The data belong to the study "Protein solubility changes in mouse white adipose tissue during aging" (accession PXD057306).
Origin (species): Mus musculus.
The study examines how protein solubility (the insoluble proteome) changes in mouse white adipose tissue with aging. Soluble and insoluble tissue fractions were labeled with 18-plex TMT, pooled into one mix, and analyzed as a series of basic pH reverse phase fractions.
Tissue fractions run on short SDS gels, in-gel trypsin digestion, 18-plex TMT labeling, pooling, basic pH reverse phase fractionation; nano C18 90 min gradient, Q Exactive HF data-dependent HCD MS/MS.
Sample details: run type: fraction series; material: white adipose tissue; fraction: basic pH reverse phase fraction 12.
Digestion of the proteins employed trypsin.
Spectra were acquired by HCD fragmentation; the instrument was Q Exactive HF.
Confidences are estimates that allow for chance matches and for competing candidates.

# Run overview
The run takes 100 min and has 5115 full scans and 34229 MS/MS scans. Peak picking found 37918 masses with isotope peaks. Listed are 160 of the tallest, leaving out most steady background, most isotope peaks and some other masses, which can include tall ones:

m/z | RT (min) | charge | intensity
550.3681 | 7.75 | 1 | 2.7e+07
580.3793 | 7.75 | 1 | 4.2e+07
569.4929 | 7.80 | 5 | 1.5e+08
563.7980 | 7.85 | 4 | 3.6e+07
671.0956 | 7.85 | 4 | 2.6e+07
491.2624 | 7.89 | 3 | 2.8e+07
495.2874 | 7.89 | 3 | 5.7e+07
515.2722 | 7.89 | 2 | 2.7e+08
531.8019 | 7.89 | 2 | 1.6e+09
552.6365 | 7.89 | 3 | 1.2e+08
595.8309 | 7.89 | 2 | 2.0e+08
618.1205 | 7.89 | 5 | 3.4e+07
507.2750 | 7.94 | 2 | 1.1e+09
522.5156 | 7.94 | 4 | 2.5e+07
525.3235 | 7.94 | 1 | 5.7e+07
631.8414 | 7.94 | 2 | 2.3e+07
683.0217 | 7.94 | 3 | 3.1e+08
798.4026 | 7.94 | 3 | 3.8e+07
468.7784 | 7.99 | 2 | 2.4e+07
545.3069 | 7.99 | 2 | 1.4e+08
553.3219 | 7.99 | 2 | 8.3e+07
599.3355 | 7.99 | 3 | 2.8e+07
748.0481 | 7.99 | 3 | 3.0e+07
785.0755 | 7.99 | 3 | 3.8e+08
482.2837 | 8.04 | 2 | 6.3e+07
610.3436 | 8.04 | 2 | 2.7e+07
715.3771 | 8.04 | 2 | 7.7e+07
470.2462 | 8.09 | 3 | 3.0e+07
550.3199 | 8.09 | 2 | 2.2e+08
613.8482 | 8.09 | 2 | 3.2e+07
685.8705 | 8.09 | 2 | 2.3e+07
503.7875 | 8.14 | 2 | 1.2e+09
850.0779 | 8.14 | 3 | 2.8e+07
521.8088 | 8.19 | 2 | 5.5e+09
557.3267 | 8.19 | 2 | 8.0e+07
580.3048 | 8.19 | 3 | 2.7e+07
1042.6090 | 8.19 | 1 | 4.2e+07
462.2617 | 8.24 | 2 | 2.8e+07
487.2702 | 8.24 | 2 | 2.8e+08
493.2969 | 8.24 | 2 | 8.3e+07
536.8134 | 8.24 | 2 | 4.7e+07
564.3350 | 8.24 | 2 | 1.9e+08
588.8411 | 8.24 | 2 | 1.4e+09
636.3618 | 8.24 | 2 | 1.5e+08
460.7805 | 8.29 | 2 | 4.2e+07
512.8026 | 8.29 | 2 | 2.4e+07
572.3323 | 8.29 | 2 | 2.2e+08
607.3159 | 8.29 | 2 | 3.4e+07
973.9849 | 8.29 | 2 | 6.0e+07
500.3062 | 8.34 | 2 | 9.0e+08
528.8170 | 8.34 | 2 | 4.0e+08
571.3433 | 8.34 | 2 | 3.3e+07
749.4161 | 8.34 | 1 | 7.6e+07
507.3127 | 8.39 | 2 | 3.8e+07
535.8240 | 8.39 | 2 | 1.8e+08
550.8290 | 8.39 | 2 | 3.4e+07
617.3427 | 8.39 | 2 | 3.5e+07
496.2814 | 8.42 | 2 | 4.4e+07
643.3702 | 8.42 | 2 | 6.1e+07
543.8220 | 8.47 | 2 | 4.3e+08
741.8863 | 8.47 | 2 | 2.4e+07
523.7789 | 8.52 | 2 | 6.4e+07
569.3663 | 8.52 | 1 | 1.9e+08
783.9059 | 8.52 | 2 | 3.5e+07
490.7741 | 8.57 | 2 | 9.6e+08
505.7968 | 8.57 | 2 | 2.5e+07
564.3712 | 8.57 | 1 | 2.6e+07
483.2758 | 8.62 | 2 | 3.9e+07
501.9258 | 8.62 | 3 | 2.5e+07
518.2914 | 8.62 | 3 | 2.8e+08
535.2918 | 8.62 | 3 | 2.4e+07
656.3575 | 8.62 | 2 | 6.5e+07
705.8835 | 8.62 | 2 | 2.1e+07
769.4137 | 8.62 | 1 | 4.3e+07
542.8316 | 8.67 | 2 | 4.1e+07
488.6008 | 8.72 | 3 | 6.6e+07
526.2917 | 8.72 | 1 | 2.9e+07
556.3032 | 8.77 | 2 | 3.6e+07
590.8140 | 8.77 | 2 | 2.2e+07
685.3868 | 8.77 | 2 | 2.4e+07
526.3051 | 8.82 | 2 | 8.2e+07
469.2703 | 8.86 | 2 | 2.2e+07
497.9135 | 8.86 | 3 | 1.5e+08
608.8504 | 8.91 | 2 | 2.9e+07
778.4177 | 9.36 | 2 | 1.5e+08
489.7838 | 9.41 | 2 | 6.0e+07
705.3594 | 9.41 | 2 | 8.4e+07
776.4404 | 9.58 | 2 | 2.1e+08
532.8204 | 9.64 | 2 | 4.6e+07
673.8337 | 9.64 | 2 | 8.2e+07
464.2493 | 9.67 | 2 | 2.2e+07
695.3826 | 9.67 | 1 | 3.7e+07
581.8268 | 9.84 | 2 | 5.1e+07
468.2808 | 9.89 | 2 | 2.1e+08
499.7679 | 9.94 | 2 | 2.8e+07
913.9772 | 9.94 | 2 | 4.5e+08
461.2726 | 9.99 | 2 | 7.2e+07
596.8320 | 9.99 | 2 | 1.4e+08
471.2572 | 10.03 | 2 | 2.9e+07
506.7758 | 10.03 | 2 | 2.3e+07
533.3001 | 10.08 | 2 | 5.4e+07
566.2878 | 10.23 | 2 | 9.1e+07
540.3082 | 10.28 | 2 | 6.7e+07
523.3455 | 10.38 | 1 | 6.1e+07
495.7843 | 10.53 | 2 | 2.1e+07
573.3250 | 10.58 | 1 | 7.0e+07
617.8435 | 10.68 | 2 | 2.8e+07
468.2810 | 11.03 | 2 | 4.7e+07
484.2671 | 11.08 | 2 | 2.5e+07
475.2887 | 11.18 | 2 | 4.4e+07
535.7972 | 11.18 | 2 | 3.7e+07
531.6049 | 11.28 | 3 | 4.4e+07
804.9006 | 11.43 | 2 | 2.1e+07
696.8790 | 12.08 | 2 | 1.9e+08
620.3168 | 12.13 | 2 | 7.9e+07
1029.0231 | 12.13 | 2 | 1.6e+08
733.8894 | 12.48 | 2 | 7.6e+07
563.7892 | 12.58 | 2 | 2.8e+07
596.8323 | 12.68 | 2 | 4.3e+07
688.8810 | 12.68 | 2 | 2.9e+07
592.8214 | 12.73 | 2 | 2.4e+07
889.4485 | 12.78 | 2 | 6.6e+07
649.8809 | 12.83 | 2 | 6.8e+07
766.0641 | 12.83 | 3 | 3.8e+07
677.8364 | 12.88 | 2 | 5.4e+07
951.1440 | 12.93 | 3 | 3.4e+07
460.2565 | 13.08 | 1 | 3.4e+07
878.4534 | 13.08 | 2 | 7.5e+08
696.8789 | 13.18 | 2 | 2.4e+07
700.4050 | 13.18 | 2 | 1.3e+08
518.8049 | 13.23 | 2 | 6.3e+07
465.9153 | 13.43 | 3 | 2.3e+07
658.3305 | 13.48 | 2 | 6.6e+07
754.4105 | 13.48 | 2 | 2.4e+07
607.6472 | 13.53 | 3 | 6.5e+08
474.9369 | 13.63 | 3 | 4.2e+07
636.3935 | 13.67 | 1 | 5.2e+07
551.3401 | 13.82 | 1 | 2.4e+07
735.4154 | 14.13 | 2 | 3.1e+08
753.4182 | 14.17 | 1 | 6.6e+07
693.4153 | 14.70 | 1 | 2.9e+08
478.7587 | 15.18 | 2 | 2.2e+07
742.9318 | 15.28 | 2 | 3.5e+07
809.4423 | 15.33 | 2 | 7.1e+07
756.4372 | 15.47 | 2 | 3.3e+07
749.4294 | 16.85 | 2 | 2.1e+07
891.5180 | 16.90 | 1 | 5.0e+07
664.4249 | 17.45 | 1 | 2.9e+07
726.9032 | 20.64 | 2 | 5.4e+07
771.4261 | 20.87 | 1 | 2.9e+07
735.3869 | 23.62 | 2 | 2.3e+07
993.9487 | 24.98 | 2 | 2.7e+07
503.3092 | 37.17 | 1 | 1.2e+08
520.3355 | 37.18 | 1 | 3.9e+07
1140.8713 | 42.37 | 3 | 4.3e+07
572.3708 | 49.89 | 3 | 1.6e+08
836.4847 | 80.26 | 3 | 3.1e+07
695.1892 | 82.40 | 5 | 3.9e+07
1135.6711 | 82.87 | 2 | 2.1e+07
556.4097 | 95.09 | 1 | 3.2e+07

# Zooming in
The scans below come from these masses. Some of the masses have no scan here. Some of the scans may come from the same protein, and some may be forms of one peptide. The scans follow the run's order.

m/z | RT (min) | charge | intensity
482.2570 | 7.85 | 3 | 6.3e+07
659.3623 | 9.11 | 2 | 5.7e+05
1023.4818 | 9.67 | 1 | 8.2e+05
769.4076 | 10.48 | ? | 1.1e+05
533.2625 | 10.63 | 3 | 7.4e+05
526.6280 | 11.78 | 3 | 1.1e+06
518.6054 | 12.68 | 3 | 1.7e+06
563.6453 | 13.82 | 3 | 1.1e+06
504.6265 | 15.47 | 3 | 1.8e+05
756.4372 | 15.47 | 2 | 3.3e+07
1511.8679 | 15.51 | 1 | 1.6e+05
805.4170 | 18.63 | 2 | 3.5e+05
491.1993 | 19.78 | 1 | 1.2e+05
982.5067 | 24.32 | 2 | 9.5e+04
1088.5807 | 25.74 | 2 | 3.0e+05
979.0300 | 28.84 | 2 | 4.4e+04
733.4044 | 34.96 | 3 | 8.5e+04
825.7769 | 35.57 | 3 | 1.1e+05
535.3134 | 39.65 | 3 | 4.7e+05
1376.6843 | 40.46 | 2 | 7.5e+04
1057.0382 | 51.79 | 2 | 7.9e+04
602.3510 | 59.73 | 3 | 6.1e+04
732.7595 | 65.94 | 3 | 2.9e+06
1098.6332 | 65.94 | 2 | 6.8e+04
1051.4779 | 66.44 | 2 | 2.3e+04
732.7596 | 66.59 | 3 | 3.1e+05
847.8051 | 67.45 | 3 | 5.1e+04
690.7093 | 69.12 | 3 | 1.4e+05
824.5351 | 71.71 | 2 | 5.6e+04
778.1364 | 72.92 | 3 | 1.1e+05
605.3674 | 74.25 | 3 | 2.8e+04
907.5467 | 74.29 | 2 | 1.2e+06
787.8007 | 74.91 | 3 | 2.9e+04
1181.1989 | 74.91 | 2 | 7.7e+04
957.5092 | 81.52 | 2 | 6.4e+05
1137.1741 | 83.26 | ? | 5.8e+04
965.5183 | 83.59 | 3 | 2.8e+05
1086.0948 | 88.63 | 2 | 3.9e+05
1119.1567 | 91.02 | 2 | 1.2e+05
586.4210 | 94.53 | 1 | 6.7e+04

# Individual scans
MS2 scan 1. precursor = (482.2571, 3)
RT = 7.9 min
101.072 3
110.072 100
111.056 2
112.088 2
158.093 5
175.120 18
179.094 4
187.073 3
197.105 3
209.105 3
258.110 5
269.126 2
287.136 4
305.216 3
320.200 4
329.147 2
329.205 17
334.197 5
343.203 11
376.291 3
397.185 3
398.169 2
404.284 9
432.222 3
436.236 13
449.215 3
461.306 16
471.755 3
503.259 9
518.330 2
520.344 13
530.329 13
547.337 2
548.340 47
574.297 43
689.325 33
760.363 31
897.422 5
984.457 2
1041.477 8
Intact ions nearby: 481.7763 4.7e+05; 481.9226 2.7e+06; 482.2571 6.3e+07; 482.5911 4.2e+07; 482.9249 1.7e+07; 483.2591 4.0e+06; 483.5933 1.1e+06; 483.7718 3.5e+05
Best candidate: (tmtpro)-VGSHADAAQER
Estimated probability: 0.99
From: Caveolae-associated protein 3 (Cavin3, Q91VJ2)
Explained peaks: 175.120 y1, 432.222 y3, 503.259 y4, 574.297 y5, 689.325 y6, 760.363 y7, 897.422 y8, 449.215 y8^2, 984.457 y9, 1041.477 y10, 404.284 b1, 461.306 b2, 548.340 b3, 343.203 b4^2, 436.236 b6^2, 471.755 b7^2, 158.093 y1-NH3, 287.136 y2-NH3, 530.329 b3-H2O, 334.197 b4-H2O^2, 376.291 a1, 520.344 a3, 187.073 int AD, 209.105 int HA, 258.110 int QE, 329.147 int AQE, 101.072 Imm-Q, 110.072 Imm-H, 112.088 Imm-R-NH3, 305.216 intact tag

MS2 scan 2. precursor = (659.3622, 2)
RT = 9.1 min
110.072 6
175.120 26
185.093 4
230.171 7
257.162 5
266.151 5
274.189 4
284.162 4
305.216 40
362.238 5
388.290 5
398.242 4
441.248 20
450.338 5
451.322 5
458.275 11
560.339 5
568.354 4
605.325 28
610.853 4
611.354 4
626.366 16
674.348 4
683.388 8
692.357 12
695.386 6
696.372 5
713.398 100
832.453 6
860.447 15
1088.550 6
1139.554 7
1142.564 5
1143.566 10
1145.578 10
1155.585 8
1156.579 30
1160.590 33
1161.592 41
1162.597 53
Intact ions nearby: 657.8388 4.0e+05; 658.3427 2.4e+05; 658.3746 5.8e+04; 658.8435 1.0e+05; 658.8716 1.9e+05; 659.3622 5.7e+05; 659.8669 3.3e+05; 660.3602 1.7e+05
Best candidate: (tmtpro)-GQDSPAPSVR
Estimated probability: 0.99
From: Hexokinase-3 (Hk3, Q3TRM8)
Explained peaks: 175.120 y1, 274.189 y2, 458.275 y4, 626.366 y6, 713.398 y7, 362.238 b1, 605.325 b3, 692.357 b4, 860.447 b6, 257.162 y2-NH3, 441.248 y4-NH3, 695.386 y7-H2O, 696.372 y7-NH3, 674.348 b4-H2O, 832.453 a6, 185.093 int SP, 266.151 int PAP, 284.162 int PSV, 305.216 intact tag

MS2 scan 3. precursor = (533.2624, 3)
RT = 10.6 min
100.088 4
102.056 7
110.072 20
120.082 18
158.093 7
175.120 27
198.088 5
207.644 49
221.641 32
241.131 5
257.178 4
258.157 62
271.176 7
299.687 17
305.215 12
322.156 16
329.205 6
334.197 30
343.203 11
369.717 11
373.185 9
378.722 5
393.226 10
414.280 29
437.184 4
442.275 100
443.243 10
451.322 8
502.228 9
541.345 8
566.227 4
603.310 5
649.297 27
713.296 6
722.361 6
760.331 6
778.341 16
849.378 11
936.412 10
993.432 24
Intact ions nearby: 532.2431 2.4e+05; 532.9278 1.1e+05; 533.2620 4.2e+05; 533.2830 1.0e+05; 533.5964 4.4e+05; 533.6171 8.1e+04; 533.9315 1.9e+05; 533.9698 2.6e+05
Best candidate: (tmtpro)-HVGSAEFEDM(ox)R
Estimated probability: 0.99
From: Collagen alpha-6(VI) chain (Col6a6, Q8C6K9)
Explained peaks: 175.120 y1, 322.156 y2, 437.184 y3, 566.227 y4, 713.296 y5, 442.275 b1, 221.641 b1^2, 541.345 b2, 271.176 b2^2, 299.687 b3^2, 343.203 b4^2, 378.722 b5^2, 443.243 b6^2, 158.093 y1-NH3, 258.157 y2-CH4SO, 373.185 y3-CH4SO, 502.228 y4-CH4SO, 649.297 y5-CH4SO, 778.341 y6-CH4SO, 849.378 y7-CH4SO, 936.412 y8-CH4SO, 993.432 y9-CH4SO, 334.197 b4-H2O^2, 369.717 b5-H2O^2, 414.280 a1, 102.056 Imm-E, 110.072 Imm-H, 120.082 Imm-F, 305.215 intact tag

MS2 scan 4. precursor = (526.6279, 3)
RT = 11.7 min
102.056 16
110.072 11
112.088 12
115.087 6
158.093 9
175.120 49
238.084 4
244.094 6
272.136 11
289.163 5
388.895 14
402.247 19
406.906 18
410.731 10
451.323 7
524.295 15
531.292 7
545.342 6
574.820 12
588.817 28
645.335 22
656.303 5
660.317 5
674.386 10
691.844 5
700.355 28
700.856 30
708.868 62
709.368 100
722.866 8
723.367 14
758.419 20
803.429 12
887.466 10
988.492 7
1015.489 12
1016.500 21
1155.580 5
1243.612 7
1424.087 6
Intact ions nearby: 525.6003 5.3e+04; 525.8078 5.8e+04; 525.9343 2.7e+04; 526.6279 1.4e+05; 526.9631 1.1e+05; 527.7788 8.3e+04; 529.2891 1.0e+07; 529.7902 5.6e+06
Best candidate: (tmtpro)-TREEINELNR
Estimated probability: 0.99
From: Keratin, type II cuticular Hb1 (Krt81, Q9ERE2) (or a close relative), a common contaminant
Explained peaks: 175.120 y1, 289.163 y2, 402.247 y3, 531.292 y4, 645.335 y5, 758.419 y6, 887.466 y7, 1016.500 y8, 410.731 b4^2, 524.295 b6^2, 588.817 b7^2, 158.093 y1-NH3, 272.136 y2-NH3, 1155.580 y9-NH3, 545.342 b2-NH3, 674.386 b3-NH3, 803.429 b4-NH3, 102.056 Imm-E, 112.088 Imm-R-NH3

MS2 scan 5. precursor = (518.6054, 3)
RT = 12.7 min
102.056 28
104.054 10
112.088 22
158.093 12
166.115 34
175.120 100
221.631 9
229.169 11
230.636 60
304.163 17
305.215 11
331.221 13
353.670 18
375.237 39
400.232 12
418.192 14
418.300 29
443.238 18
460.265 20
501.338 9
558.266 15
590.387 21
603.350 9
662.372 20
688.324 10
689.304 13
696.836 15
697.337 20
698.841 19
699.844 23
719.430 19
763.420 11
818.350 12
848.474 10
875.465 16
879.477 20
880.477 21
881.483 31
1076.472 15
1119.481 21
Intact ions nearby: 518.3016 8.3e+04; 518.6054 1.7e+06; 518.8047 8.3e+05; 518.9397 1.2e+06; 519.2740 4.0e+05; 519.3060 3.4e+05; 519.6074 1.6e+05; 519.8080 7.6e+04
Best candidate: (tmtpro)-LTAEEMDERR
Estimated probability: 0.99
From: Ras GTPase-activating-like protein IQGAP1 (Iqgap1, Q9JKF1)
Explained peaks: 175.120 y1, 331.221 y2, 166.115 y2^2, 460.265 y3, 230.636 y3^2, 353.670 y5^2, 418.192 y6^2, 418.300 b1, 590.387 b3, 719.430 b4, 848.474 b5, 158.093 y1-NH3, 443.238 y3-NH3, 221.631 y3-H2O^2, 558.266 y4-NH3, 688.324 y5-H2O, 689.304 y5-NH3, 818.350 y6-NH3, 1119.481 y9-NH3, 501.338 b2-H2O, 102.056 Imm-E, 104.054 Imm-M, 112.088 Imm-R-NH3, 305.215 intact tag

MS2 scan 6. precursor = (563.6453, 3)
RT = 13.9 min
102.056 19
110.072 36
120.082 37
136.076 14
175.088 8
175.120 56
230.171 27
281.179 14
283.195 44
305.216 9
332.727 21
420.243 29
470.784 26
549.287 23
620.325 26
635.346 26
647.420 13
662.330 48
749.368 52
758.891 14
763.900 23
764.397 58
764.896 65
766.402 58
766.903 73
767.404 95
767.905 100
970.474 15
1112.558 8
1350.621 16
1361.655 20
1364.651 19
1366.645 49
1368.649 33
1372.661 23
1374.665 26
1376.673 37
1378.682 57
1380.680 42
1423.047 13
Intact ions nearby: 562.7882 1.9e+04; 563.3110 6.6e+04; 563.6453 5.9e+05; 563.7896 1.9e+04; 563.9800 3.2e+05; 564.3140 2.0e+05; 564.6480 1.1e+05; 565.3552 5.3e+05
Best candidate: (tmtpro)-DEAEFEGK(tmtpro)R
Estimated probability: 0.99
From: Queuosine 5'-phosphate N-glycosylase/hydrolase (QNG1, G3X8U3)
Explained peaks: 175.120 y1, 332.727 y3^2, 470.784 y5^2, 635.346 y8^2, 420.243 b1, 549.287 b2, 620.325 b3, 749.368 b4, 647.420 y3-NH3, 102.056 Imm-E, 120.082 Imm-F, 305.216 intact tag

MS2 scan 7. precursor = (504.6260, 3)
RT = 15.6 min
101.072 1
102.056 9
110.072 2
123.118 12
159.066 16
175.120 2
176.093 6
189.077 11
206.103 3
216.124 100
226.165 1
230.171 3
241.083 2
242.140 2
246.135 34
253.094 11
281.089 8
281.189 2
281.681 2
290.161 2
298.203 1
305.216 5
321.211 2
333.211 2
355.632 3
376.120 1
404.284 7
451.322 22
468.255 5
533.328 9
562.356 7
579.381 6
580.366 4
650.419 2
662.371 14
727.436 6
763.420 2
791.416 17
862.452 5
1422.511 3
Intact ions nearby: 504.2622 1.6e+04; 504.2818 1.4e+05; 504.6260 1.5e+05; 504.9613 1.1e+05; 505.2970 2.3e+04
Best candidate: (tmtpro)-VEEEAAQK(tmtpro)
Estimated probability: 0.99
From: Myosin-9 (Myh9, Q8VDD5)
Explained peaks: 451.322 y1, 226.165 y1^2, 579.381 y2, 650.419 y3, 404.284 b1, 533.328 b2, 662.371 b3, 791.416 b4, 862.452 b5, 562.356 y2-NH3, 281.681 y2-NH3^2, 763.420 a4, 101.072 Imm-Q, 102.056 Imm-E, 305.216 intact tag

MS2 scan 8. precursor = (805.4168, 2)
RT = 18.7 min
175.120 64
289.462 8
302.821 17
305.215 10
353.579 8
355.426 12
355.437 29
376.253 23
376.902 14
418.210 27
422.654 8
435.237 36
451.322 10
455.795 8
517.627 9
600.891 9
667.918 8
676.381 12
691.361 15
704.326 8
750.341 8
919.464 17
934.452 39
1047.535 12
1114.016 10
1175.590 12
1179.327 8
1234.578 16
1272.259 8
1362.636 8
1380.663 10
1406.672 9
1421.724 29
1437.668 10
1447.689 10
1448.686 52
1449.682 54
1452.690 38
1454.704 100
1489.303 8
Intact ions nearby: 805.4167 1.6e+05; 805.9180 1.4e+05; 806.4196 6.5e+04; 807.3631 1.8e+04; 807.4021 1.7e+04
Best candidate: (tmtpro)-AGEEDQLQPYR
Estimated probability: 0.99
From: Patatin-like phospholipase domain-containing protein 2 (Pnpla2, Q8BJ56)
Explained peaks: 175.120 y1, 435.237 y3, 676.381 y5, 919.464 y7, 1234.578 y10, 376.253 b1, 691.361 b4, 934.452 b6, 1047.535 b7, 1175.590 b8, 418.210 y3-NH3, 305.215 intact tag

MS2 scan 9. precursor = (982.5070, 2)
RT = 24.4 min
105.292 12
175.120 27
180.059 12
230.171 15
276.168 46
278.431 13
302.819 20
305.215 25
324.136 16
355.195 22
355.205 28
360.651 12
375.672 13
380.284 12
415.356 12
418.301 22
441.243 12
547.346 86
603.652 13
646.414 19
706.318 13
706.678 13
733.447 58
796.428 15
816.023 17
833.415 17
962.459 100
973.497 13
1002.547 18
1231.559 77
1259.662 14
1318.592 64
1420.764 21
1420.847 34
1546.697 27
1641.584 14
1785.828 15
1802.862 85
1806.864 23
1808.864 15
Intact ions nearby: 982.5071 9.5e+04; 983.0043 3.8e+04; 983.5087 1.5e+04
Best candidate: (tmtpro)-LEVSPGDEQSNVETR
Estimated probability: 0.99
From: Guanine nucleotide-binding protein-like 3 (Gnl3, Q8CI11)
Explained peaks: 175.120 y1, 276.168 y2, 833.415 y7, 962.459 y8, 1231.559 y11, 1318.592 y12, 1546.697 y14, 418.301 b1, 547.346 b2, 646.414 b3, 733.447 b4, 1002.547 b7, 1259.662 b9, 973.497 p-H2O^2, 305.215 intact tag

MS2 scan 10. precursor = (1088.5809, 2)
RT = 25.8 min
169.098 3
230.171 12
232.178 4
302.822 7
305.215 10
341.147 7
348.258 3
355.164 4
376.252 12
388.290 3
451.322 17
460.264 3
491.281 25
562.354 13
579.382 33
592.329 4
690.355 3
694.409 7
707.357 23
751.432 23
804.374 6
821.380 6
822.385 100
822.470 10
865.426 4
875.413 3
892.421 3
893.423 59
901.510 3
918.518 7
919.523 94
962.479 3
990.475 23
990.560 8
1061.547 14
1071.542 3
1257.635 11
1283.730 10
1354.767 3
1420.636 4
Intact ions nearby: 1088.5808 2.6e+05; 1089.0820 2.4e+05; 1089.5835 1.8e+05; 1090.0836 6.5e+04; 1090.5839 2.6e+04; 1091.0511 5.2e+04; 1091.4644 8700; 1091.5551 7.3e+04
Best candidate: (tmtpro)-ADTDDAPVPAPAGDQK(tmtpro)
Estimated probability: 0.99
From: Nucleobindin-1 (Nucb1, Q02819)
Explained peaks: 451.322 y1, 579.382 y2, 694.409 y3, 751.432 y4, 822.470 y5, 919.523 y6, 990.560 y7, 1283.730 y10, 1354.767 y11, 376.252 b1, 491.281 b2, 592.329 b3, 707.357 b4, 822.385 b5, 893.423 b6, 990.475 b7, 1257.635 b10, 562.354 y2-NH3, 901.510 y6-H2O, 804.374 b5-H2O, 875.413 b6-H2O, 1071.542 b8-H2O, 348.258 a1, 865.426 a6, 962.479 a7, 169.098 int AP, 341.147 int PAGD, 305.215 intact tag

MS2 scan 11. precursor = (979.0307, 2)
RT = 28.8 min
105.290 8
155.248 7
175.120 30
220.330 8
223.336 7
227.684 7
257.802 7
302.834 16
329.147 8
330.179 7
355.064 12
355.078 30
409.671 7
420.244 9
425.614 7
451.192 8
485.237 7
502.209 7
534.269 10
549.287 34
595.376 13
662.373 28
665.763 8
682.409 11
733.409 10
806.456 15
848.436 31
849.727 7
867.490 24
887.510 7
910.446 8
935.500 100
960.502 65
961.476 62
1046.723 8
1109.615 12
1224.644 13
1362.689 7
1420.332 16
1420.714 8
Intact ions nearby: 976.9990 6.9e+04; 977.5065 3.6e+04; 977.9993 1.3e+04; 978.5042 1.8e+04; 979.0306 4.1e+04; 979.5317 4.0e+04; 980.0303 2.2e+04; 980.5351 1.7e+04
Best candidate: (tmtpro)-DELADEIANSSGK(tmtpro)
Estimated probability: 0.99
From: Myosin-9 (Myh9, Q8VDD5)
Explained peaks: 595.376 y3, 682.409 y4, 867.490 y6, 1109.615 y8, 1224.644 y9, 420.244 b1, 549.287 b2, 662.373 b3, 733.409 b4, 848.436 b5, 1362.689 b10

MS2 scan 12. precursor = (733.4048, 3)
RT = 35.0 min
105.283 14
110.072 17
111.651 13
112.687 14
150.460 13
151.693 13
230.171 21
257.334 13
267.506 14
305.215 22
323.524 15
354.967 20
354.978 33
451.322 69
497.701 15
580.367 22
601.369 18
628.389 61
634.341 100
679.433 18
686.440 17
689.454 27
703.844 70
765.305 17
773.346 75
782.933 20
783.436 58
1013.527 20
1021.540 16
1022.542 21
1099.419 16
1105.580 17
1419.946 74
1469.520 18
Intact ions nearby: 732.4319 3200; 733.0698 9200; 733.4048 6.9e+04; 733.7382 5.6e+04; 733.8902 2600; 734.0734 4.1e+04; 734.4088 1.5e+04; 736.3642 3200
Best candidate: (tmtpro)-VDDTRVDADDIVEK(tmtpro)
Estimated probability: 0.90
From: EEIG family member 2 (Eeig2, Q8BQS4)
Explained peaks: 451.322 y1, 580.367 y2, 679.433 y3, 782.933 y11^2, 634.341 b3, 1105.580 b7, 703.844 b10^2, 305.215 intact tag

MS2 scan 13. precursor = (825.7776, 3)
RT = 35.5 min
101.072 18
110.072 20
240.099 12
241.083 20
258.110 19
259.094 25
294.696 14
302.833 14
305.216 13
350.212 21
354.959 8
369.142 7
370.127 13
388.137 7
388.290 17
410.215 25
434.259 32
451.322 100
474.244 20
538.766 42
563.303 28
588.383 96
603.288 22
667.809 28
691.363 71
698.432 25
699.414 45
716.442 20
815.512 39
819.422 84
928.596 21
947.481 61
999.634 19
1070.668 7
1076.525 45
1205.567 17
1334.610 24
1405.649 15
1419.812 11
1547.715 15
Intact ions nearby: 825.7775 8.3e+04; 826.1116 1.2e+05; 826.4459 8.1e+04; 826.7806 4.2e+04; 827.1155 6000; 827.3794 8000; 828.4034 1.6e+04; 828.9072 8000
Best candidate: (tmtpro)-EEQQQEEEAAALVQHK(tmtpro)
Estimated probability: 0.99
From: WD repeat-containing protein 91 (Wdr91, Q7TMQ7)
Explained peaks: 451.322 y1, 588.383 y2, 294.696 y2^2, 716.442 y3, 815.512 y4, 928.596 y5, 999.634 y6, 1070.668 y7, 434.259 b1, 563.303 b2, 691.363 b3, 819.422 b4, 947.481 b5, 1076.525 b6, 1205.567 b7, 1334.610 b8, 1405.649 b9, 1547.715 b11, 698.432 y3-H2O, 699.414 y3-NH3, 350.212 y3-NH3^2, 240.099 int EQ-H2O, 241.083 int EE-H2O, 258.110 int EQ, 259.094 int EE, 370.127 int EEE-H2O, 388.137 int EEE, 101.072 Imm-Q, 110.072 Imm-H, 305.216 intact tag

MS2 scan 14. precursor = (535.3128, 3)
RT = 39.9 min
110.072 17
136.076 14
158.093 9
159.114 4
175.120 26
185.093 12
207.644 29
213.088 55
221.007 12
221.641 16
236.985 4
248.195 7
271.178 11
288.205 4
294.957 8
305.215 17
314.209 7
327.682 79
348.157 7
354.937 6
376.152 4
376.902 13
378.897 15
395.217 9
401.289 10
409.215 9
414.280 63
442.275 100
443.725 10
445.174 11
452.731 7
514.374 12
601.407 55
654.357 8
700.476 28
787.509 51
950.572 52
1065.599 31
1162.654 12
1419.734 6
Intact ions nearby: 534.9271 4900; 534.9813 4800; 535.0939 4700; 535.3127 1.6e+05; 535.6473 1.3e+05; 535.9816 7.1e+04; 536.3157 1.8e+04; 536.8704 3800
Best candidate: (tmtpro)-HPDYSVSLLLR
Estimated probability: 0.99
From: Albumin (Alb, P07724)
Explained peaks: 175.120 y1, 288.205 y2, 401.289 y3, 514.374 y4, 601.407 y5, 700.476 y6, 787.509 y7, 950.572 y8, 1065.599 y9, 1162.654 y10, 442.275 b1, 221.641 b1^2, 654.357 b3, 327.682 b3^2, 409.215 b4^2, 452.731 b5^2, 158.093 y1-NH3, 271.178 y2-NH3, 443.725 b5-H2O^2, 414.280 a1, 185.093 int PD-CO, 213.088 int PD, 314.209 int SLL, 376.152 int PDY, 110.072 Imm-H, 136.076 Imm-Y, 305.215 intact tag

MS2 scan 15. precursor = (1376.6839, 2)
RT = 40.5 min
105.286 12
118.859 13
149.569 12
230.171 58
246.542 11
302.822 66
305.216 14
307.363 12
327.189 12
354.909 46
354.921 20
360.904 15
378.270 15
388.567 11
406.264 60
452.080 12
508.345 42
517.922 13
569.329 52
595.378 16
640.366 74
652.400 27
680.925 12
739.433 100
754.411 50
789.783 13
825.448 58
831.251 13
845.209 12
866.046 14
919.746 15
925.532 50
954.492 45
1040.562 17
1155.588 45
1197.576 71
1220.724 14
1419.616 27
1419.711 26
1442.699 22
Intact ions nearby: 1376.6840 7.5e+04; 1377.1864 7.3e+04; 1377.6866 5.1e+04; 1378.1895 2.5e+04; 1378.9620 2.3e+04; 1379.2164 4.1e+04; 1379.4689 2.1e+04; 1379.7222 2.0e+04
Best candidate: (tmtpro)-TYANAEQDLASEDDSVSGSGK(tmtpro)
Estimated probability: 0.99
From: Multidrug resistance-associated protein 1 (Abcc1, O35379)
Explained peaks: 508.345 y2, 595.378 y3, 652.400 y4, 739.433 y5, 925.532 y7, 1040.562 y8, 1155.588 y9, 1442.699 y12, 406.264 b1, 569.329 b2, 640.366 b3, 754.411 b4, 825.448 b5, 954.492 b6, 1197.576 b8, 378.270 a1, 305.216 intact tag

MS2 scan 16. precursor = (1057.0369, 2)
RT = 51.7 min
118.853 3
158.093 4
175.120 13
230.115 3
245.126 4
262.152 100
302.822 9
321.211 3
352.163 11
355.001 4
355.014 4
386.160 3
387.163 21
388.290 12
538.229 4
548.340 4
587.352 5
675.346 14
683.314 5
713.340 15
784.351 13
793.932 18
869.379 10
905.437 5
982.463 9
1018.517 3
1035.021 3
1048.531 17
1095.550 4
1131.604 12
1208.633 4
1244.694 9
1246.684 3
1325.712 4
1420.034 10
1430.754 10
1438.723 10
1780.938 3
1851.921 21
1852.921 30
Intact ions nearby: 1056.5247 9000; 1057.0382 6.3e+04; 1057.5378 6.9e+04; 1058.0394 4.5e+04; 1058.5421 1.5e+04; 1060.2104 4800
Best candidate: (ac)-ASNPDRGEILLTELQGDSR
Estimated probability: 0.99
From: Serine/threonine-protein kinase N2 (Pkn2, Q8BWW9)
Explained peaks: 175.120 y1, 262.152 y2, 675.346 y6, 905.437 y8, 1018.517 y9, 1131.604 y10, 1244.694 y11, 1430.754 y13, 793.932 y14^2, 683.314 b6, 869.379 b8, 982.463 b9, 1095.550 b10, 1208.633 b11, 1438.723 b13, 1851.921 b17, 158.093 y1-NH3, 245.126 y2-NH3, 1780.938 y16-H2O, 1048.531 p-NH3^2, 1852.921 b17 M+1

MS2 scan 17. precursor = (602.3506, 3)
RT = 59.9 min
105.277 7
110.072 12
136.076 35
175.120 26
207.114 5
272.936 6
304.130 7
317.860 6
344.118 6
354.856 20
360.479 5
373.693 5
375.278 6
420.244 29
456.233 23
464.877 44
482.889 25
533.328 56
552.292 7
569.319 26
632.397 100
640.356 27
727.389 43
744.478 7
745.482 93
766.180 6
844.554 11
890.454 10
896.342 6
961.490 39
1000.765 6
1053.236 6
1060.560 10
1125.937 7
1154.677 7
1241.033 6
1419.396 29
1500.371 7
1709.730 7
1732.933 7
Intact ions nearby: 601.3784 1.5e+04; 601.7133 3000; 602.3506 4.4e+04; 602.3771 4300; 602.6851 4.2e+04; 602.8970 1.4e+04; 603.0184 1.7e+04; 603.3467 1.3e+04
Best candidate: (tmtpro)-DIVLVAYSALGSHR
Estimated probability: 0.99
From: Estradiol 17 beta-dehydrogenase 5 (Akr1c6, P70694)
Explained peaks: 175.120 y1, 456.233 y4, 569.319 y5, 640.356 y6, 727.389 y7, 890.454 y8, 961.490 y9, 1060.560 y10, 420.244 b1, 533.328 b2, 632.397 b3, 745.482 b4, 844.554 b5, 552.292 y5-NH3, 110.072 Imm-H, 136.076 Imm-Y

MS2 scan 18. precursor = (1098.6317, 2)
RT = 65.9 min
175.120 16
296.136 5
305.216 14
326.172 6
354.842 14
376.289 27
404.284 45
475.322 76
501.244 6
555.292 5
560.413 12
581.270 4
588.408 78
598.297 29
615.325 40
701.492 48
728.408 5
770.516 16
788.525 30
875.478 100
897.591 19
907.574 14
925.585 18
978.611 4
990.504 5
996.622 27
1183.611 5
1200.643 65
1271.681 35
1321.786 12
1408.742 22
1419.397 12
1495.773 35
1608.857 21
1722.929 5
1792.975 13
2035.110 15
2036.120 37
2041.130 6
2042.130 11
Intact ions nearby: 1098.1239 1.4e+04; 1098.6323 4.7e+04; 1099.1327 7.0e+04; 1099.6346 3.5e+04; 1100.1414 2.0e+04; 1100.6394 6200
Best candidate: (tmtpro)-VALLSHAPLDFLPNTQR
Estimated probability: 0.99
From: Collagen alpha-6(VI) chain (Col6a6, Q8C6K9)
Explained peaks: 175.120 y1, 615.325 y5, 728.408 y6, 875.478 y7, 990.504 y8, 1200.643 y10, 1271.681 y11, 1408.742 y12, 1495.773 y13, 1608.857 y14, 1792.975 y16, 404.284 b1, 475.322 b2, 588.408 b3, 701.492 b4, 788.525 b5, 925.585 b6, 996.622 b7, 1321.786 b10, 501.244 y4-NH3, 598.297 y5-NH3, 1183.611 y10-NH3, 770.516 b5-H2O, 907.574 b6-H2O, 978.611 b7-H2O, 376.289 a1, 560.413 a3, 897.591 a6, 296.136 int SHA, 326.172 int PLD, 305.216 intact tag

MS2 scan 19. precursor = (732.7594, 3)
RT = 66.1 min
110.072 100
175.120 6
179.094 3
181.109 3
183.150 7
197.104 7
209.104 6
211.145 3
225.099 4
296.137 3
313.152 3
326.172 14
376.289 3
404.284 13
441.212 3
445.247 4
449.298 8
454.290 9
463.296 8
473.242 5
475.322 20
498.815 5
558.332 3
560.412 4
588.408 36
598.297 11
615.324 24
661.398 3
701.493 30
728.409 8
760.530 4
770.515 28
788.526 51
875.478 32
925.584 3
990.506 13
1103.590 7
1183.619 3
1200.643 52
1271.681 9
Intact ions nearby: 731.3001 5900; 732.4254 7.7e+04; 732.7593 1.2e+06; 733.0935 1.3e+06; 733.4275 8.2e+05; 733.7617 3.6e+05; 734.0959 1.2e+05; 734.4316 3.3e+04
Same neutral mass as scan 18, in a different charge state and at about the same time. The peaks in common include scan 18's b6, y1, y5, y6, y7, y8, y10 and y11.
Best candidate: (tmtpro)-VALLSHAPLDFLPNTQR
Estimated probability: 0.99
From: Collagen alpha-6(VI) chain (Col6a6, Q8C6K9)
Explained peaks: 175.120 y1, 615.324 y5, 728.409 y6, 875.478 y7, 990.506 y8, 1103.590 y9, 1200.643 y10, 1271.681 y11, 404.284 b1, 475.322 b2, 588.408 b3, 701.493 b4, 788.526 b5, 925.584 b6, 463.296 b6^2, 498.815 b7^2, 661.398 b10^2, 598.297 y5-NH3, 1183.619 y10-NH3, 770.515 b5-H2O, 454.290 b6-H2O^2, 376.289 a1, 560.412 a3, 760.530 a5, 181.109 int HA-CO, 183.150 int PL-CO, 197.104 int SH-CO, 209.104 int HA, 211.145 int PL, 225.099 int SH, 296.137 int SHA, 313.152 int PNT, 326.172 int PLD, 441.212 int PNTQ, 473.242 int PLDF, 110.072 Imm-H

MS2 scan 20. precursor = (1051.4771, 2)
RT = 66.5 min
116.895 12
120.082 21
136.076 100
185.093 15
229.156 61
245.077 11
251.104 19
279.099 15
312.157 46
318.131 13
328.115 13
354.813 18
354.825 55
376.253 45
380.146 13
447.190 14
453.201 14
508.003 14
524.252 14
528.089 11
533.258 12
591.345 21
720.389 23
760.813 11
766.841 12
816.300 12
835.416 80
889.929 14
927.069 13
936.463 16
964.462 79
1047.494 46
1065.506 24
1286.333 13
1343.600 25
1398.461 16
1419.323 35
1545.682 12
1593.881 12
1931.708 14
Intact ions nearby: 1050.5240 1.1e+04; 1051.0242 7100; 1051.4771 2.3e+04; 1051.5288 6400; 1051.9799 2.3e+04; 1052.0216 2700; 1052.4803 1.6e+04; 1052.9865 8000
Best candidate: (tmtpro)-ASQEDETYDFTTDYI
Estimated probability: 0.99
From: Guanine nucleotide-binding protein-like 3 (Gnl3, Q8CI11)
Explained peaks: 376.253 b1, 591.345 b3, 720.389 b4, 835.416 b5, 964.462 b6, 1065.506 b7, 1343.600 b9, 1047.494 b7-H2O, 936.463 a6, 245.077 int ED, 251.104 int YD-CO, 279.099 int YD, 318.131 int TTD, 380.146 int TYD, 120.082 Imm-F, 136.076 Imm-Y

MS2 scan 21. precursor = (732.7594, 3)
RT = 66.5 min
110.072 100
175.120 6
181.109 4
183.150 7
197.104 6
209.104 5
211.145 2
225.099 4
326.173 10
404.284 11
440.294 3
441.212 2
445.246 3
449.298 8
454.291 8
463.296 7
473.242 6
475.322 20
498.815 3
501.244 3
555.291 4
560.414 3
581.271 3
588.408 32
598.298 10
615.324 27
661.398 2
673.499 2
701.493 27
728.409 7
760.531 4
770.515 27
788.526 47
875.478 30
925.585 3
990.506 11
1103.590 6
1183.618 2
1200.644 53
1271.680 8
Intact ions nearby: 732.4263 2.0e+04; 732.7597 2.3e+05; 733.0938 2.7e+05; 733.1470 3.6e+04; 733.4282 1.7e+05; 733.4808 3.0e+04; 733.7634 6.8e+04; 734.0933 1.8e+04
Same precursor as scan 19 and at about the same time. Recurring here: scan 19's y1, y5, y6, y7, y8, y9, y10 and y11.
Best candidate: (tmtpro)-VALLSHAPLDFLPNTQR
Estimated probability: 0.99
From: Collagen alpha-6(VI) chain (Col6a6, Q8C6K9)
Explained peaks: 175.120 y1, 615.324 y5, 728.409 y6, 875.478 y7, 990.506 y8, 1103.590 y9, 1200.644 y10, 1271.680 y11, 404.284 b1, 475.322 b2, 588.408 b3, 701.493 b4, 788.526 b5, 925.585 b6, 463.296 b6^2, 498.815 b7^2, 661.398 b10^2, 501.244 y4-NH3, 598.298 y5-NH3, 1183.618 y10-NH3, 770.515 b5-H2O, 454.291 b6-H2O^2, 560.414 a3, 673.499 a4, 760.531 a5, 181.109 int HA-CO, 183.150 int PL-CO, 197.104 int SH-CO, 209.104 int HA, 211.145 int PL, 225.099 int SH, 326.173 int PLD, 441.212 int PNTQ, 473.242 int PLDF, 110.072 Imm-H

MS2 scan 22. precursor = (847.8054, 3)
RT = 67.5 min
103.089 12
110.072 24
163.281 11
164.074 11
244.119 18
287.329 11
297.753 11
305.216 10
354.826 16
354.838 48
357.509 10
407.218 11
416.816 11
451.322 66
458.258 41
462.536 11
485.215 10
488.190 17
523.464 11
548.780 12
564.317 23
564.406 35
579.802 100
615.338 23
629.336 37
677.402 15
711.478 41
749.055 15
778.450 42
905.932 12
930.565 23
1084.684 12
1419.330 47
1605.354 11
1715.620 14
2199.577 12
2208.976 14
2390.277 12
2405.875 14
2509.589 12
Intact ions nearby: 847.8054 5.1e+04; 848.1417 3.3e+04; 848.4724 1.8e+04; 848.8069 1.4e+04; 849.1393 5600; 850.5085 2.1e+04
Best candidate: (tmtpro)-GAMLTHENVVSNMAAFLK(tmtpro)
Estimated probability: 0.99
From: Long-chain-fatty-acid--CoA ligase 5 (Acsl5, Q8JZR0)
Explained peaks: 451.322 y1, 564.406 y2, 711.478 y3, 564.317 b3, 677.402 b4, 778.450 b5, 458.258 b6^2, 579.802 b8^2, 629.336 b9^2, 110.072 Imm-H, 305.216 intact tag

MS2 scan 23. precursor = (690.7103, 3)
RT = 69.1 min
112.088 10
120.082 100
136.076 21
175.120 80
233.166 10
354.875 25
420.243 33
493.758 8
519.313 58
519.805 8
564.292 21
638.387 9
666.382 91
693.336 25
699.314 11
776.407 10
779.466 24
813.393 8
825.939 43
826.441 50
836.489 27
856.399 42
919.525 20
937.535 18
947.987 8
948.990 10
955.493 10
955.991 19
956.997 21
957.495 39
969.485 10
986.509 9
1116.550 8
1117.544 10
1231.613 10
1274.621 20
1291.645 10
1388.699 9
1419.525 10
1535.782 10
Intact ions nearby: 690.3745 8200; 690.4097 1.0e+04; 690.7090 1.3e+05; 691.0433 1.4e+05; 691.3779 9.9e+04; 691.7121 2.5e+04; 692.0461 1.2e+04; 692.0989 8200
Best candidate: (tmtpro)-DVFLGTFLYEYSRR
Estimated probability: 0.99
From: Albumin (Alb, P07724)
Explained peaks: 175.120 y1, 986.509 y7, 493.758 y7^2, 1291.645 y10, 776.407 y12^2, 825.939 y13^2, 420.243 b1, 519.313 b2, 666.382 b3, 779.466 b4, 836.489 b5, 937.535 b6, 564.292 y4-NH3, 693.336 y5-NH3, 856.399 y6-NH3, 969.485 y7-NH3, 1116.550 y8-NH3, 1274.621 y10-NH3, 919.525 b6-H2O, 638.387 a3, 112.088 Imm-R-NH3, 120.082 Imm-F, 136.076 Imm-Y, 826.441 y13^2 M+1, 1117.544 y8-NH3 M+1

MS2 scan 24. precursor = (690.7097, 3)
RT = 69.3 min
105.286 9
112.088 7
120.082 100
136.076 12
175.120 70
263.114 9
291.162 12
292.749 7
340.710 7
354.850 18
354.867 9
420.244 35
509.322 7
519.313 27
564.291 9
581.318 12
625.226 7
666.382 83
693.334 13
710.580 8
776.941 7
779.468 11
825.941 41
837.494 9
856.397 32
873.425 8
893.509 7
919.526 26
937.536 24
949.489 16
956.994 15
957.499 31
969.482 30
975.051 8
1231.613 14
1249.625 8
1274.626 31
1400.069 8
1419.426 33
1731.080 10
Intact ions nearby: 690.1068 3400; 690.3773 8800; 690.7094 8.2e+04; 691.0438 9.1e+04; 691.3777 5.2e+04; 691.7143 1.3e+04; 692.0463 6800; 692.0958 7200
The same precursor as scan 23 and at about the same time. Recurring here: scan 23's b1, b2, b3, b4, b6, y1 and y13^2.
Best candidate: (tmtpro)-DVFLGTFLYEYSRR
Estimated probability: 0.99
From: Albumin (Alb, P07724)
Explained peaks: 175.120 y1, 581.318 y4, 291.162 y4^2, 873.425 y6, 825.941 y13^2, 420.244 b1, 519.313 b2, 666.382 b3, 779.468 b4, 937.536 b6, 564.291 y4-NH3, 693.334 y5-NH3, 856.397 y6-NH3, 969.482 y7-NH3, 1274.626 y10-NH3, 919.526 b6-H2O, 112.088 Imm-R-NH3, 120.082 Imm-F, 136.076 Imm-Y

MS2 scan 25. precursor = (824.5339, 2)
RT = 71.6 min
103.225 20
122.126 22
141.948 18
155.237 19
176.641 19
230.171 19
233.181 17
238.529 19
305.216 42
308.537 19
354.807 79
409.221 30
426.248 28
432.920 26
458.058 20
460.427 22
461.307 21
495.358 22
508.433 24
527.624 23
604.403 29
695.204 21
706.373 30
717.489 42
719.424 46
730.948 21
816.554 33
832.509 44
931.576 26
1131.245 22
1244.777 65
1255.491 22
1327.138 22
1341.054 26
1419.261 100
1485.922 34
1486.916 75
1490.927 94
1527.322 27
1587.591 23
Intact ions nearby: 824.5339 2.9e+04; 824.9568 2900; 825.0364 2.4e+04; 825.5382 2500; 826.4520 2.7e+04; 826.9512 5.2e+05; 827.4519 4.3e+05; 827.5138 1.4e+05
Best candidate: (tmtpro)-VSLLVLPPVPGPR
Estimated probability: 0.99
From: Trem-like transcript 1 protein (Treml1, Q8K558)
Explained peaks: 426.248 y4, 719.424 y7, 832.509 y8, 931.576 y9, 1244.777 y12, 604.403 b3, 717.489 b4, 816.554 b5, 409.221 y4-NH3, 305.216 intact tag

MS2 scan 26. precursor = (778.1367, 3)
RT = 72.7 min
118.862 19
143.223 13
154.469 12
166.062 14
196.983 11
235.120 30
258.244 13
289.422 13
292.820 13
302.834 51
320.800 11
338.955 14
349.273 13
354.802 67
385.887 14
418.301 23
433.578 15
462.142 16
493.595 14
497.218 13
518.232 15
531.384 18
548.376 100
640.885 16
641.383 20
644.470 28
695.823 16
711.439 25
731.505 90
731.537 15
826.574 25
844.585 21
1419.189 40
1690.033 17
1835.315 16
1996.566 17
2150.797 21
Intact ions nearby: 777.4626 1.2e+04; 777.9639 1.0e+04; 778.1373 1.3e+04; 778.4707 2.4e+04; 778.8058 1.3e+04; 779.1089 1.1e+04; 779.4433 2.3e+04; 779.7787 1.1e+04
Best candidate: (tmtpro)-LLLSIPHSDLLDYPK(tmtpro)
Estimated probability: 0.99
From: Exportin-7 (Xpo7, Q9EPK7)
Explained peaks: 548.376 y2, 711.439 y3, 418.301 b1, 531.384 b2, 644.470 b3, 731.505 b4, 844.585 b5, 640.885 b9^2, 826.574 b5-H2O, 641.383 b9^2 M+1

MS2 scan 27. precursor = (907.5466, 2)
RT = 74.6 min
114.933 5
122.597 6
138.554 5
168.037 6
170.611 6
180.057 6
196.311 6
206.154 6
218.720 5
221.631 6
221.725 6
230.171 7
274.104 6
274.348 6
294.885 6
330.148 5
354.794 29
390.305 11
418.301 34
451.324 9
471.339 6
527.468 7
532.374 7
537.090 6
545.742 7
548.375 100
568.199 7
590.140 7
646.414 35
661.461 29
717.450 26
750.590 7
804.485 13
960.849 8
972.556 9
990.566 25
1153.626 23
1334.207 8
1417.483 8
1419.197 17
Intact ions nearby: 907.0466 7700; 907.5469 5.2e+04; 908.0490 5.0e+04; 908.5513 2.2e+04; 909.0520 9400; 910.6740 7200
Best candidate: (tmtpro)-LLDASWYLPK(tmtpro)
Estimated probability: 0.99
From: 3-mercaptopyruvate sulfurtransferase (Mpst, Q99J99)
Explained peaks: 451.324 y1, 548.375 y2, 661.461 y3, 418.301 b1, 646.414 b3, 717.450 b4, 804.485 b5, 990.566 b6, 1153.626 b7, 972.556 b6-H2O, 390.305 a1, 274.104 int DAS

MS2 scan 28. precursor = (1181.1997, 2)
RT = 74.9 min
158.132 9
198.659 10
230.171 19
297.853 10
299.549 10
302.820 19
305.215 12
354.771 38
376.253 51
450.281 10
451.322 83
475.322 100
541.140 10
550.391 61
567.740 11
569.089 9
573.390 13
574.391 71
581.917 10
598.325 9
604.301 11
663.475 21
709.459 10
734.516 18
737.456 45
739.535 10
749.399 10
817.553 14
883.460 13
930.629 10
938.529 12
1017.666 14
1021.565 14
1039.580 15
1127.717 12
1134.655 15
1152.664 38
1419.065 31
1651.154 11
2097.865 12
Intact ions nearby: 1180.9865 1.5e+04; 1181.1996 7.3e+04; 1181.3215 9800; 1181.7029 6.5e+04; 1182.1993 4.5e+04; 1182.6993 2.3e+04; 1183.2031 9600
Best candidate: (tmtpro)-AVVYSNTIQSIM(ox)AIVK(tmtpro)
Estimated probability: 0.99
From: Guanine nucleotide-binding protein G(i) subunit alpha-2 (Gnai2, P08752)
Explained peaks: 451.322 y1, 550.391 y2, 663.475 y3, 734.516 y4, 376.253 b1, 475.322 b2, 574.391 b3, 737.456 b4, 938.529 b6, 1039.580 b7, 1152.664 b8, 817.553 y5-CH4SO, 930.629 y6-CH4SO, 1017.666 y7-CH4SO, 1021.565 b7-H2O, 1134.655 b8-H2O, 709.459 a4, 305.215 intact tag

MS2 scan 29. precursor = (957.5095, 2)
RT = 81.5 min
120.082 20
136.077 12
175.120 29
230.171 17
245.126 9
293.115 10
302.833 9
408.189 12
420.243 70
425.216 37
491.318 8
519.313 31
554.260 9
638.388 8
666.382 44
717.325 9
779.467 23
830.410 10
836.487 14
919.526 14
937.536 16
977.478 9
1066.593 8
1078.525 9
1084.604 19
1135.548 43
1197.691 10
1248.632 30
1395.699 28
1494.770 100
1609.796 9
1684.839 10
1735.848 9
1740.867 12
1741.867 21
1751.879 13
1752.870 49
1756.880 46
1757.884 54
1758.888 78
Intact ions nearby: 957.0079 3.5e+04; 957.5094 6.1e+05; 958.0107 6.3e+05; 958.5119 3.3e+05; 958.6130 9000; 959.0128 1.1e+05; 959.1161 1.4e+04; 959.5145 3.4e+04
Against scan 24, the neutral mass is about 156.10 Da lighter. Recurring here: that scan's b1, b2, b3, b4, b6 and y1. Moved by the same mass: scan 24's y4 to 425.216 (y3 here), y6 to 717.325 (y5 here).
Best candidate: (tmtpro)-DVFLGTFLYEYSR
Estimated probability: 0.99
From: Albumin (Alb, P07724)
Explained peaks: 175.120 y1, 425.216 y3, 554.260 y4, 717.325 y5, 830.410 y6, 977.478 y7, 1078.525 y8, 1135.548 y9, 1248.632 y10, 1395.699 y11, 1494.770 y12, 420.243 b1, 519.313 b2, 666.382 b3, 779.467 b4, 836.487 b5, 937.536 b6, 1084.604 b7, 1197.691 b8, 245.126 y2-NH3, 408.189 y3-NH3, 919.526 b6-H2O, 1066.593 b7-H2O, 491.318 a2, 638.388 a3, 293.115 int YE, 120.082 Imm-F, 136.077 Imm-Y

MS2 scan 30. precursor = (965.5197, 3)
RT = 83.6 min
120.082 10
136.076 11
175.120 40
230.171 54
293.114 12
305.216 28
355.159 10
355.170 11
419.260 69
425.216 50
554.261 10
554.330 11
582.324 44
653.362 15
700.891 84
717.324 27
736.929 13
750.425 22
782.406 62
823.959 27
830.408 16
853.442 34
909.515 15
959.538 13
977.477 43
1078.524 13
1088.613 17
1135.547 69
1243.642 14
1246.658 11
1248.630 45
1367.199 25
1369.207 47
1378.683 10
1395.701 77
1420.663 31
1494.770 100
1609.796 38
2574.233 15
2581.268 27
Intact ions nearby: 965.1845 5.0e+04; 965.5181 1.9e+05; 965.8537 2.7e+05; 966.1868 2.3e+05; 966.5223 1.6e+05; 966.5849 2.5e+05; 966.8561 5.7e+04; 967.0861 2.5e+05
Against scan 29, the neutral mass is about 980.53 Da heavier. Recurring here: scan 29's y5, y6, y7, y8, y9, y10, y11 and y12.
Best candidate: (tmtpro)-NYAEAK(tmtpro)DVFLGTFLYEYSR
Estimated probability: 0.99
From: Albumin (Alb, P07724)
Explained peaks: 175.120 y1, 425.216 y3, 554.261 y4, 717.324 y5, 830.408 y6, 977.477 y7, 1078.524 y8, 1135.547 y9, 1248.630 y10, 1395.701 y11, 1494.770 y12, 1609.796 y13, 419.260 b1, 582.324 b2, 653.362 b3, 782.406 b4, 853.442 b5, 700.891 b7^2, 750.425 b8^2, 823.959 b9^2, 959.538 b12^2, 1378.683 y11-NH3, 554.330 a2, 293.114 int YE, 120.082 Imm-F, 136.076 Imm-Y, 305.216 intact tag

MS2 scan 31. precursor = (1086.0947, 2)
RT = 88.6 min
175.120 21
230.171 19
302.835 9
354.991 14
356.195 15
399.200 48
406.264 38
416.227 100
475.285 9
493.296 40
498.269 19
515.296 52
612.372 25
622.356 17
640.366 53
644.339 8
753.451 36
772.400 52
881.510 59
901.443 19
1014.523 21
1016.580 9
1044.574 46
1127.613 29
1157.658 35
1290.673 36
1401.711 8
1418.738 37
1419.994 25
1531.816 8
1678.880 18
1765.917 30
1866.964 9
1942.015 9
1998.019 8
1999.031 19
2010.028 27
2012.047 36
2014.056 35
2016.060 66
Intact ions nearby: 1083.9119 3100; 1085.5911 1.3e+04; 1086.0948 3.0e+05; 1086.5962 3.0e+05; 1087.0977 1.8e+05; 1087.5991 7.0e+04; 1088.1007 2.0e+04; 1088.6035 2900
Best candidate: (tmtpro)-TSFIQYLLEQEVPGSR
Estimated probability: 0.99
From: EH domain-containing protein 2 (Ehd2, Q8BH64)
Explained peaks: 175.120 y1, 416.227 y4, 515.296 y5, 644.339 y6, 772.400 y7, 901.443 y8, 1014.523 y9, 1127.613 y10, 1290.673 y11, 1418.738 y12, 1531.816 y13, 1678.880 y14, 1765.917 y15, 406.264 b1, 493.296 b2, 640.366 b3, 753.451 b4, 881.510 b5, 1044.574 b6, 1157.658 b7, 399.200 y4-NH3, 498.269 y5-NH3, 1401.711 y12-NH3, 475.285 b2-H2O, 622.356 b3-H2O, 612.372 a3, 1016.580 a6

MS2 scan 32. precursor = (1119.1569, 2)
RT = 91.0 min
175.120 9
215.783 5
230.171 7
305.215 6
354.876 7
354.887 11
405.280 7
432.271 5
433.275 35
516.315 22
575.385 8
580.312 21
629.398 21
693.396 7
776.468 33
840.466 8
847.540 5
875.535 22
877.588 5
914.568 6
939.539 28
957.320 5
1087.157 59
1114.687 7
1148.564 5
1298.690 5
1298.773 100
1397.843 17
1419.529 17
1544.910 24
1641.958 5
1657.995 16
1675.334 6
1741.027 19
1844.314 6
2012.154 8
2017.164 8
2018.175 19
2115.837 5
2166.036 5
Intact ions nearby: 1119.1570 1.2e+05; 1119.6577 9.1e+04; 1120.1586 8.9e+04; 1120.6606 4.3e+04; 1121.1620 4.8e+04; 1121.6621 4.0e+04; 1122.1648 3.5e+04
Best candidate: (tmtpro)-QM(ox)IFVPSSIALLTVLER
Estimated probability: 0.99
From: Estradiol 17-beta-dehydrogenase 11 (Hsd17b11, Q9EQ06)
Explained peaks: 175.120 y1, 516.315 y4, 914.568 y8, 1114.687 y10, 1298.773 y12, 1397.843 y13, 1544.910 y14, 1657.995 y15, 433.275 b1, 580.312 b2, 693.396 b3, 840.466 b4, 939.539 b5, 1741.027 y16-CH4SO, 629.398 b3-CH4SO, 776.468 b4-CH4SO, 875.535 b5-CH4SO, 405.280 a1, 1087.157 p-CH4SO^2, 305.215 intact tag

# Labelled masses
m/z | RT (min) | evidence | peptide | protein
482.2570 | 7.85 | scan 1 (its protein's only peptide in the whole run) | (tmtpro)-VGSHADAAQER | Cavin3 (rests on one peptide)
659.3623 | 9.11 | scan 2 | (tmtpro)-GQDSPAPSVR | Hk3
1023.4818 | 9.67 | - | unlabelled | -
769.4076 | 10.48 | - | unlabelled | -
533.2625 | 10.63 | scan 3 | (tmtpro)-HVGSAEFEDM(ox)R | Col6a6
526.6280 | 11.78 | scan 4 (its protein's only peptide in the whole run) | (tmtpro)-TREEINELNR | Krt81 (or a close relative), a contaminant (rests on one peptide)
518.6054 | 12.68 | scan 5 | (tmtpro)-LTAEEMDERR | Iqgap1
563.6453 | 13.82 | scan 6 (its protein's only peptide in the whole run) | (tmtpro)-DEAEFEGK(tmtpro)R | QNG1 (rests on one peptide)
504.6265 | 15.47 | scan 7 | (tmtpro)-VEEEAAQK(tmtpro) | Myh9
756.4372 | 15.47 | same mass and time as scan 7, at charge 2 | (tmtpro)-VEEEAAQK(tmtpro) | Myh9
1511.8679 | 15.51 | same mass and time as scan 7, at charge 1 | (tmtpro)-VEEEAAQK(tmtpro) | Myh9
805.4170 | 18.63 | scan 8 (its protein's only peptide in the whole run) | (tmtpro)-AGEEDQLQPYR | Pnpla2 (rests on one peptide)
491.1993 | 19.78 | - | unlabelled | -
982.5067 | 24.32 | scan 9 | (tmtpro)-LEVSPGDEQSNVETR | Gnl3
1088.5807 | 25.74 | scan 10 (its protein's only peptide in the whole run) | (tmtpro)-ADTDDAPVPAPAGDQK(tmtpro) | Nucb1 (rests on one peptide)
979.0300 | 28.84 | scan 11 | (tmtpro)-DELADEIANSSGK(tmtpro) | Myh9
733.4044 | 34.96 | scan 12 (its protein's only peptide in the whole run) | (tmtpro)-VDDTRVDADDIVEK(tmtpro) | Eeig2 (rests on one peptide)
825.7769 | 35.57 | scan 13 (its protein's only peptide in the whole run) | (tmtpro)-EEQQQEEEAAALVQHK(tmtpro) | Wdr91 (rests on one peptide)
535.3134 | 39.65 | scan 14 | (tmtpro)-HPDYSVSLLLR | Alb
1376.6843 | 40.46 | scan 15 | (tmtpro)-TYANAEQDLASEDDSVSGSGK(tmtpro) | Abcc1
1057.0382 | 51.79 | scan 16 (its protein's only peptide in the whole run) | (ac)-ASNPDRGEILLTELQGDSR | Pkn2 (rests on one peptide)
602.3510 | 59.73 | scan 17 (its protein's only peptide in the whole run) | (tmtpro)-DIVLVAYSALGSHR | Akr1c6 (rests on one peptide)
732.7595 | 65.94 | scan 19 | (tmtpro)-VALLSHAPLDFLPNTQR | Col6a6
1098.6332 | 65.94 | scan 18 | (tmtpro)-VALLSHAPLDFLPNTQR | Col6a6
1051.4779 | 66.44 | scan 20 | (tmtpro)-ASQEDETYDFTTDYI | Gnl3
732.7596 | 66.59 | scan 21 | (tmtpro)-VALLSHAPLDFLPNTQR | Col6a6
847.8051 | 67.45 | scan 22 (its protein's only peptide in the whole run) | (tmtpro)-GAMLTHENVVSNMAAFLK(tmtpro) | Acsl5 (rests on one peptide)
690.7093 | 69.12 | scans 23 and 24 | (tmtpro)-DVFLGTFLYEYSRR | Alb
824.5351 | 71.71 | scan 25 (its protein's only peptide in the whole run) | (tmtpro)-VSLLVLPPVPGPR | Treml1 (rests on one peptide)
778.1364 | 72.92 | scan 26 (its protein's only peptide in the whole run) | (tmtpro)-LLLSIPHSDLLDYPK(tmtpro) | Xpo7 (rests on one peptide)
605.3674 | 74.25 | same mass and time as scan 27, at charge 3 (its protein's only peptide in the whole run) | (tmtpro)-LLDASWYLPK(tmtpro) | Mpst (rests on one peptide)
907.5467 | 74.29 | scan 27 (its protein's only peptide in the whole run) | (tmtpro)-LLDASWYLPK(tmtpro) | Mpst (rests on one peptide)
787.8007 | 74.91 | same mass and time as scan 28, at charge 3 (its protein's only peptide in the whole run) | (tmtpro)-AVVYSNTIQSIM(ox)AIVK(tmtpro) | Gnai2 (rests on one peptide)
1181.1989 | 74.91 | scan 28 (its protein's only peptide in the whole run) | (tmtpro)-AVVYSNTIQSIM(ox)AIVK(tmtpro) | Gnai2 (rests on one peptide)
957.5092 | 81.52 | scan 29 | (tmtpro)-DVFLGTFLYEYSR | Alb
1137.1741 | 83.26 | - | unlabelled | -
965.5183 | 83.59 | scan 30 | (tmtpro)-NYAEAK(tmtpro)DVFLGTFLYEYSR | Alb
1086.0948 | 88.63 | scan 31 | (tmtpro)-TSFIQYLLEQEVPGSR | Ehd2
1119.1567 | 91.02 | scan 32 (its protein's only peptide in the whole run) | (tmtpro)-QM(ox)IFVPSSIALLTVLER | Hsd17b11 (rests on one peptide)
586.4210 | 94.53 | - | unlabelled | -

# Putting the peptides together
- Scans 3, 18, 19 and 21: 2 peptides of Collagen alpha-6(VI) chain (Col6a6, Q8C6K9). These scans cover residues 1974-1984 and 2009-2025 of its 2265 residues.
- Scans 7 and 11: 2 peptides of Myosin-9 (Myh9, Q8VDD5). These scans cover residues 1092-1099 and 1704-1716 of its 1960 residues.
- Scans 9 and 20: 2 peptides of Guanine nucleotide-binding protein-like 3 (Gnl3, Q8CI11). These scans cover residues 92-106 and 524-538 of its 538 residues.
- Scans 14, 23, 24, 29 and 30: 4 peptides of Albumin (Alb, P07724). These scans cover residues 342-372 of its 608 residues.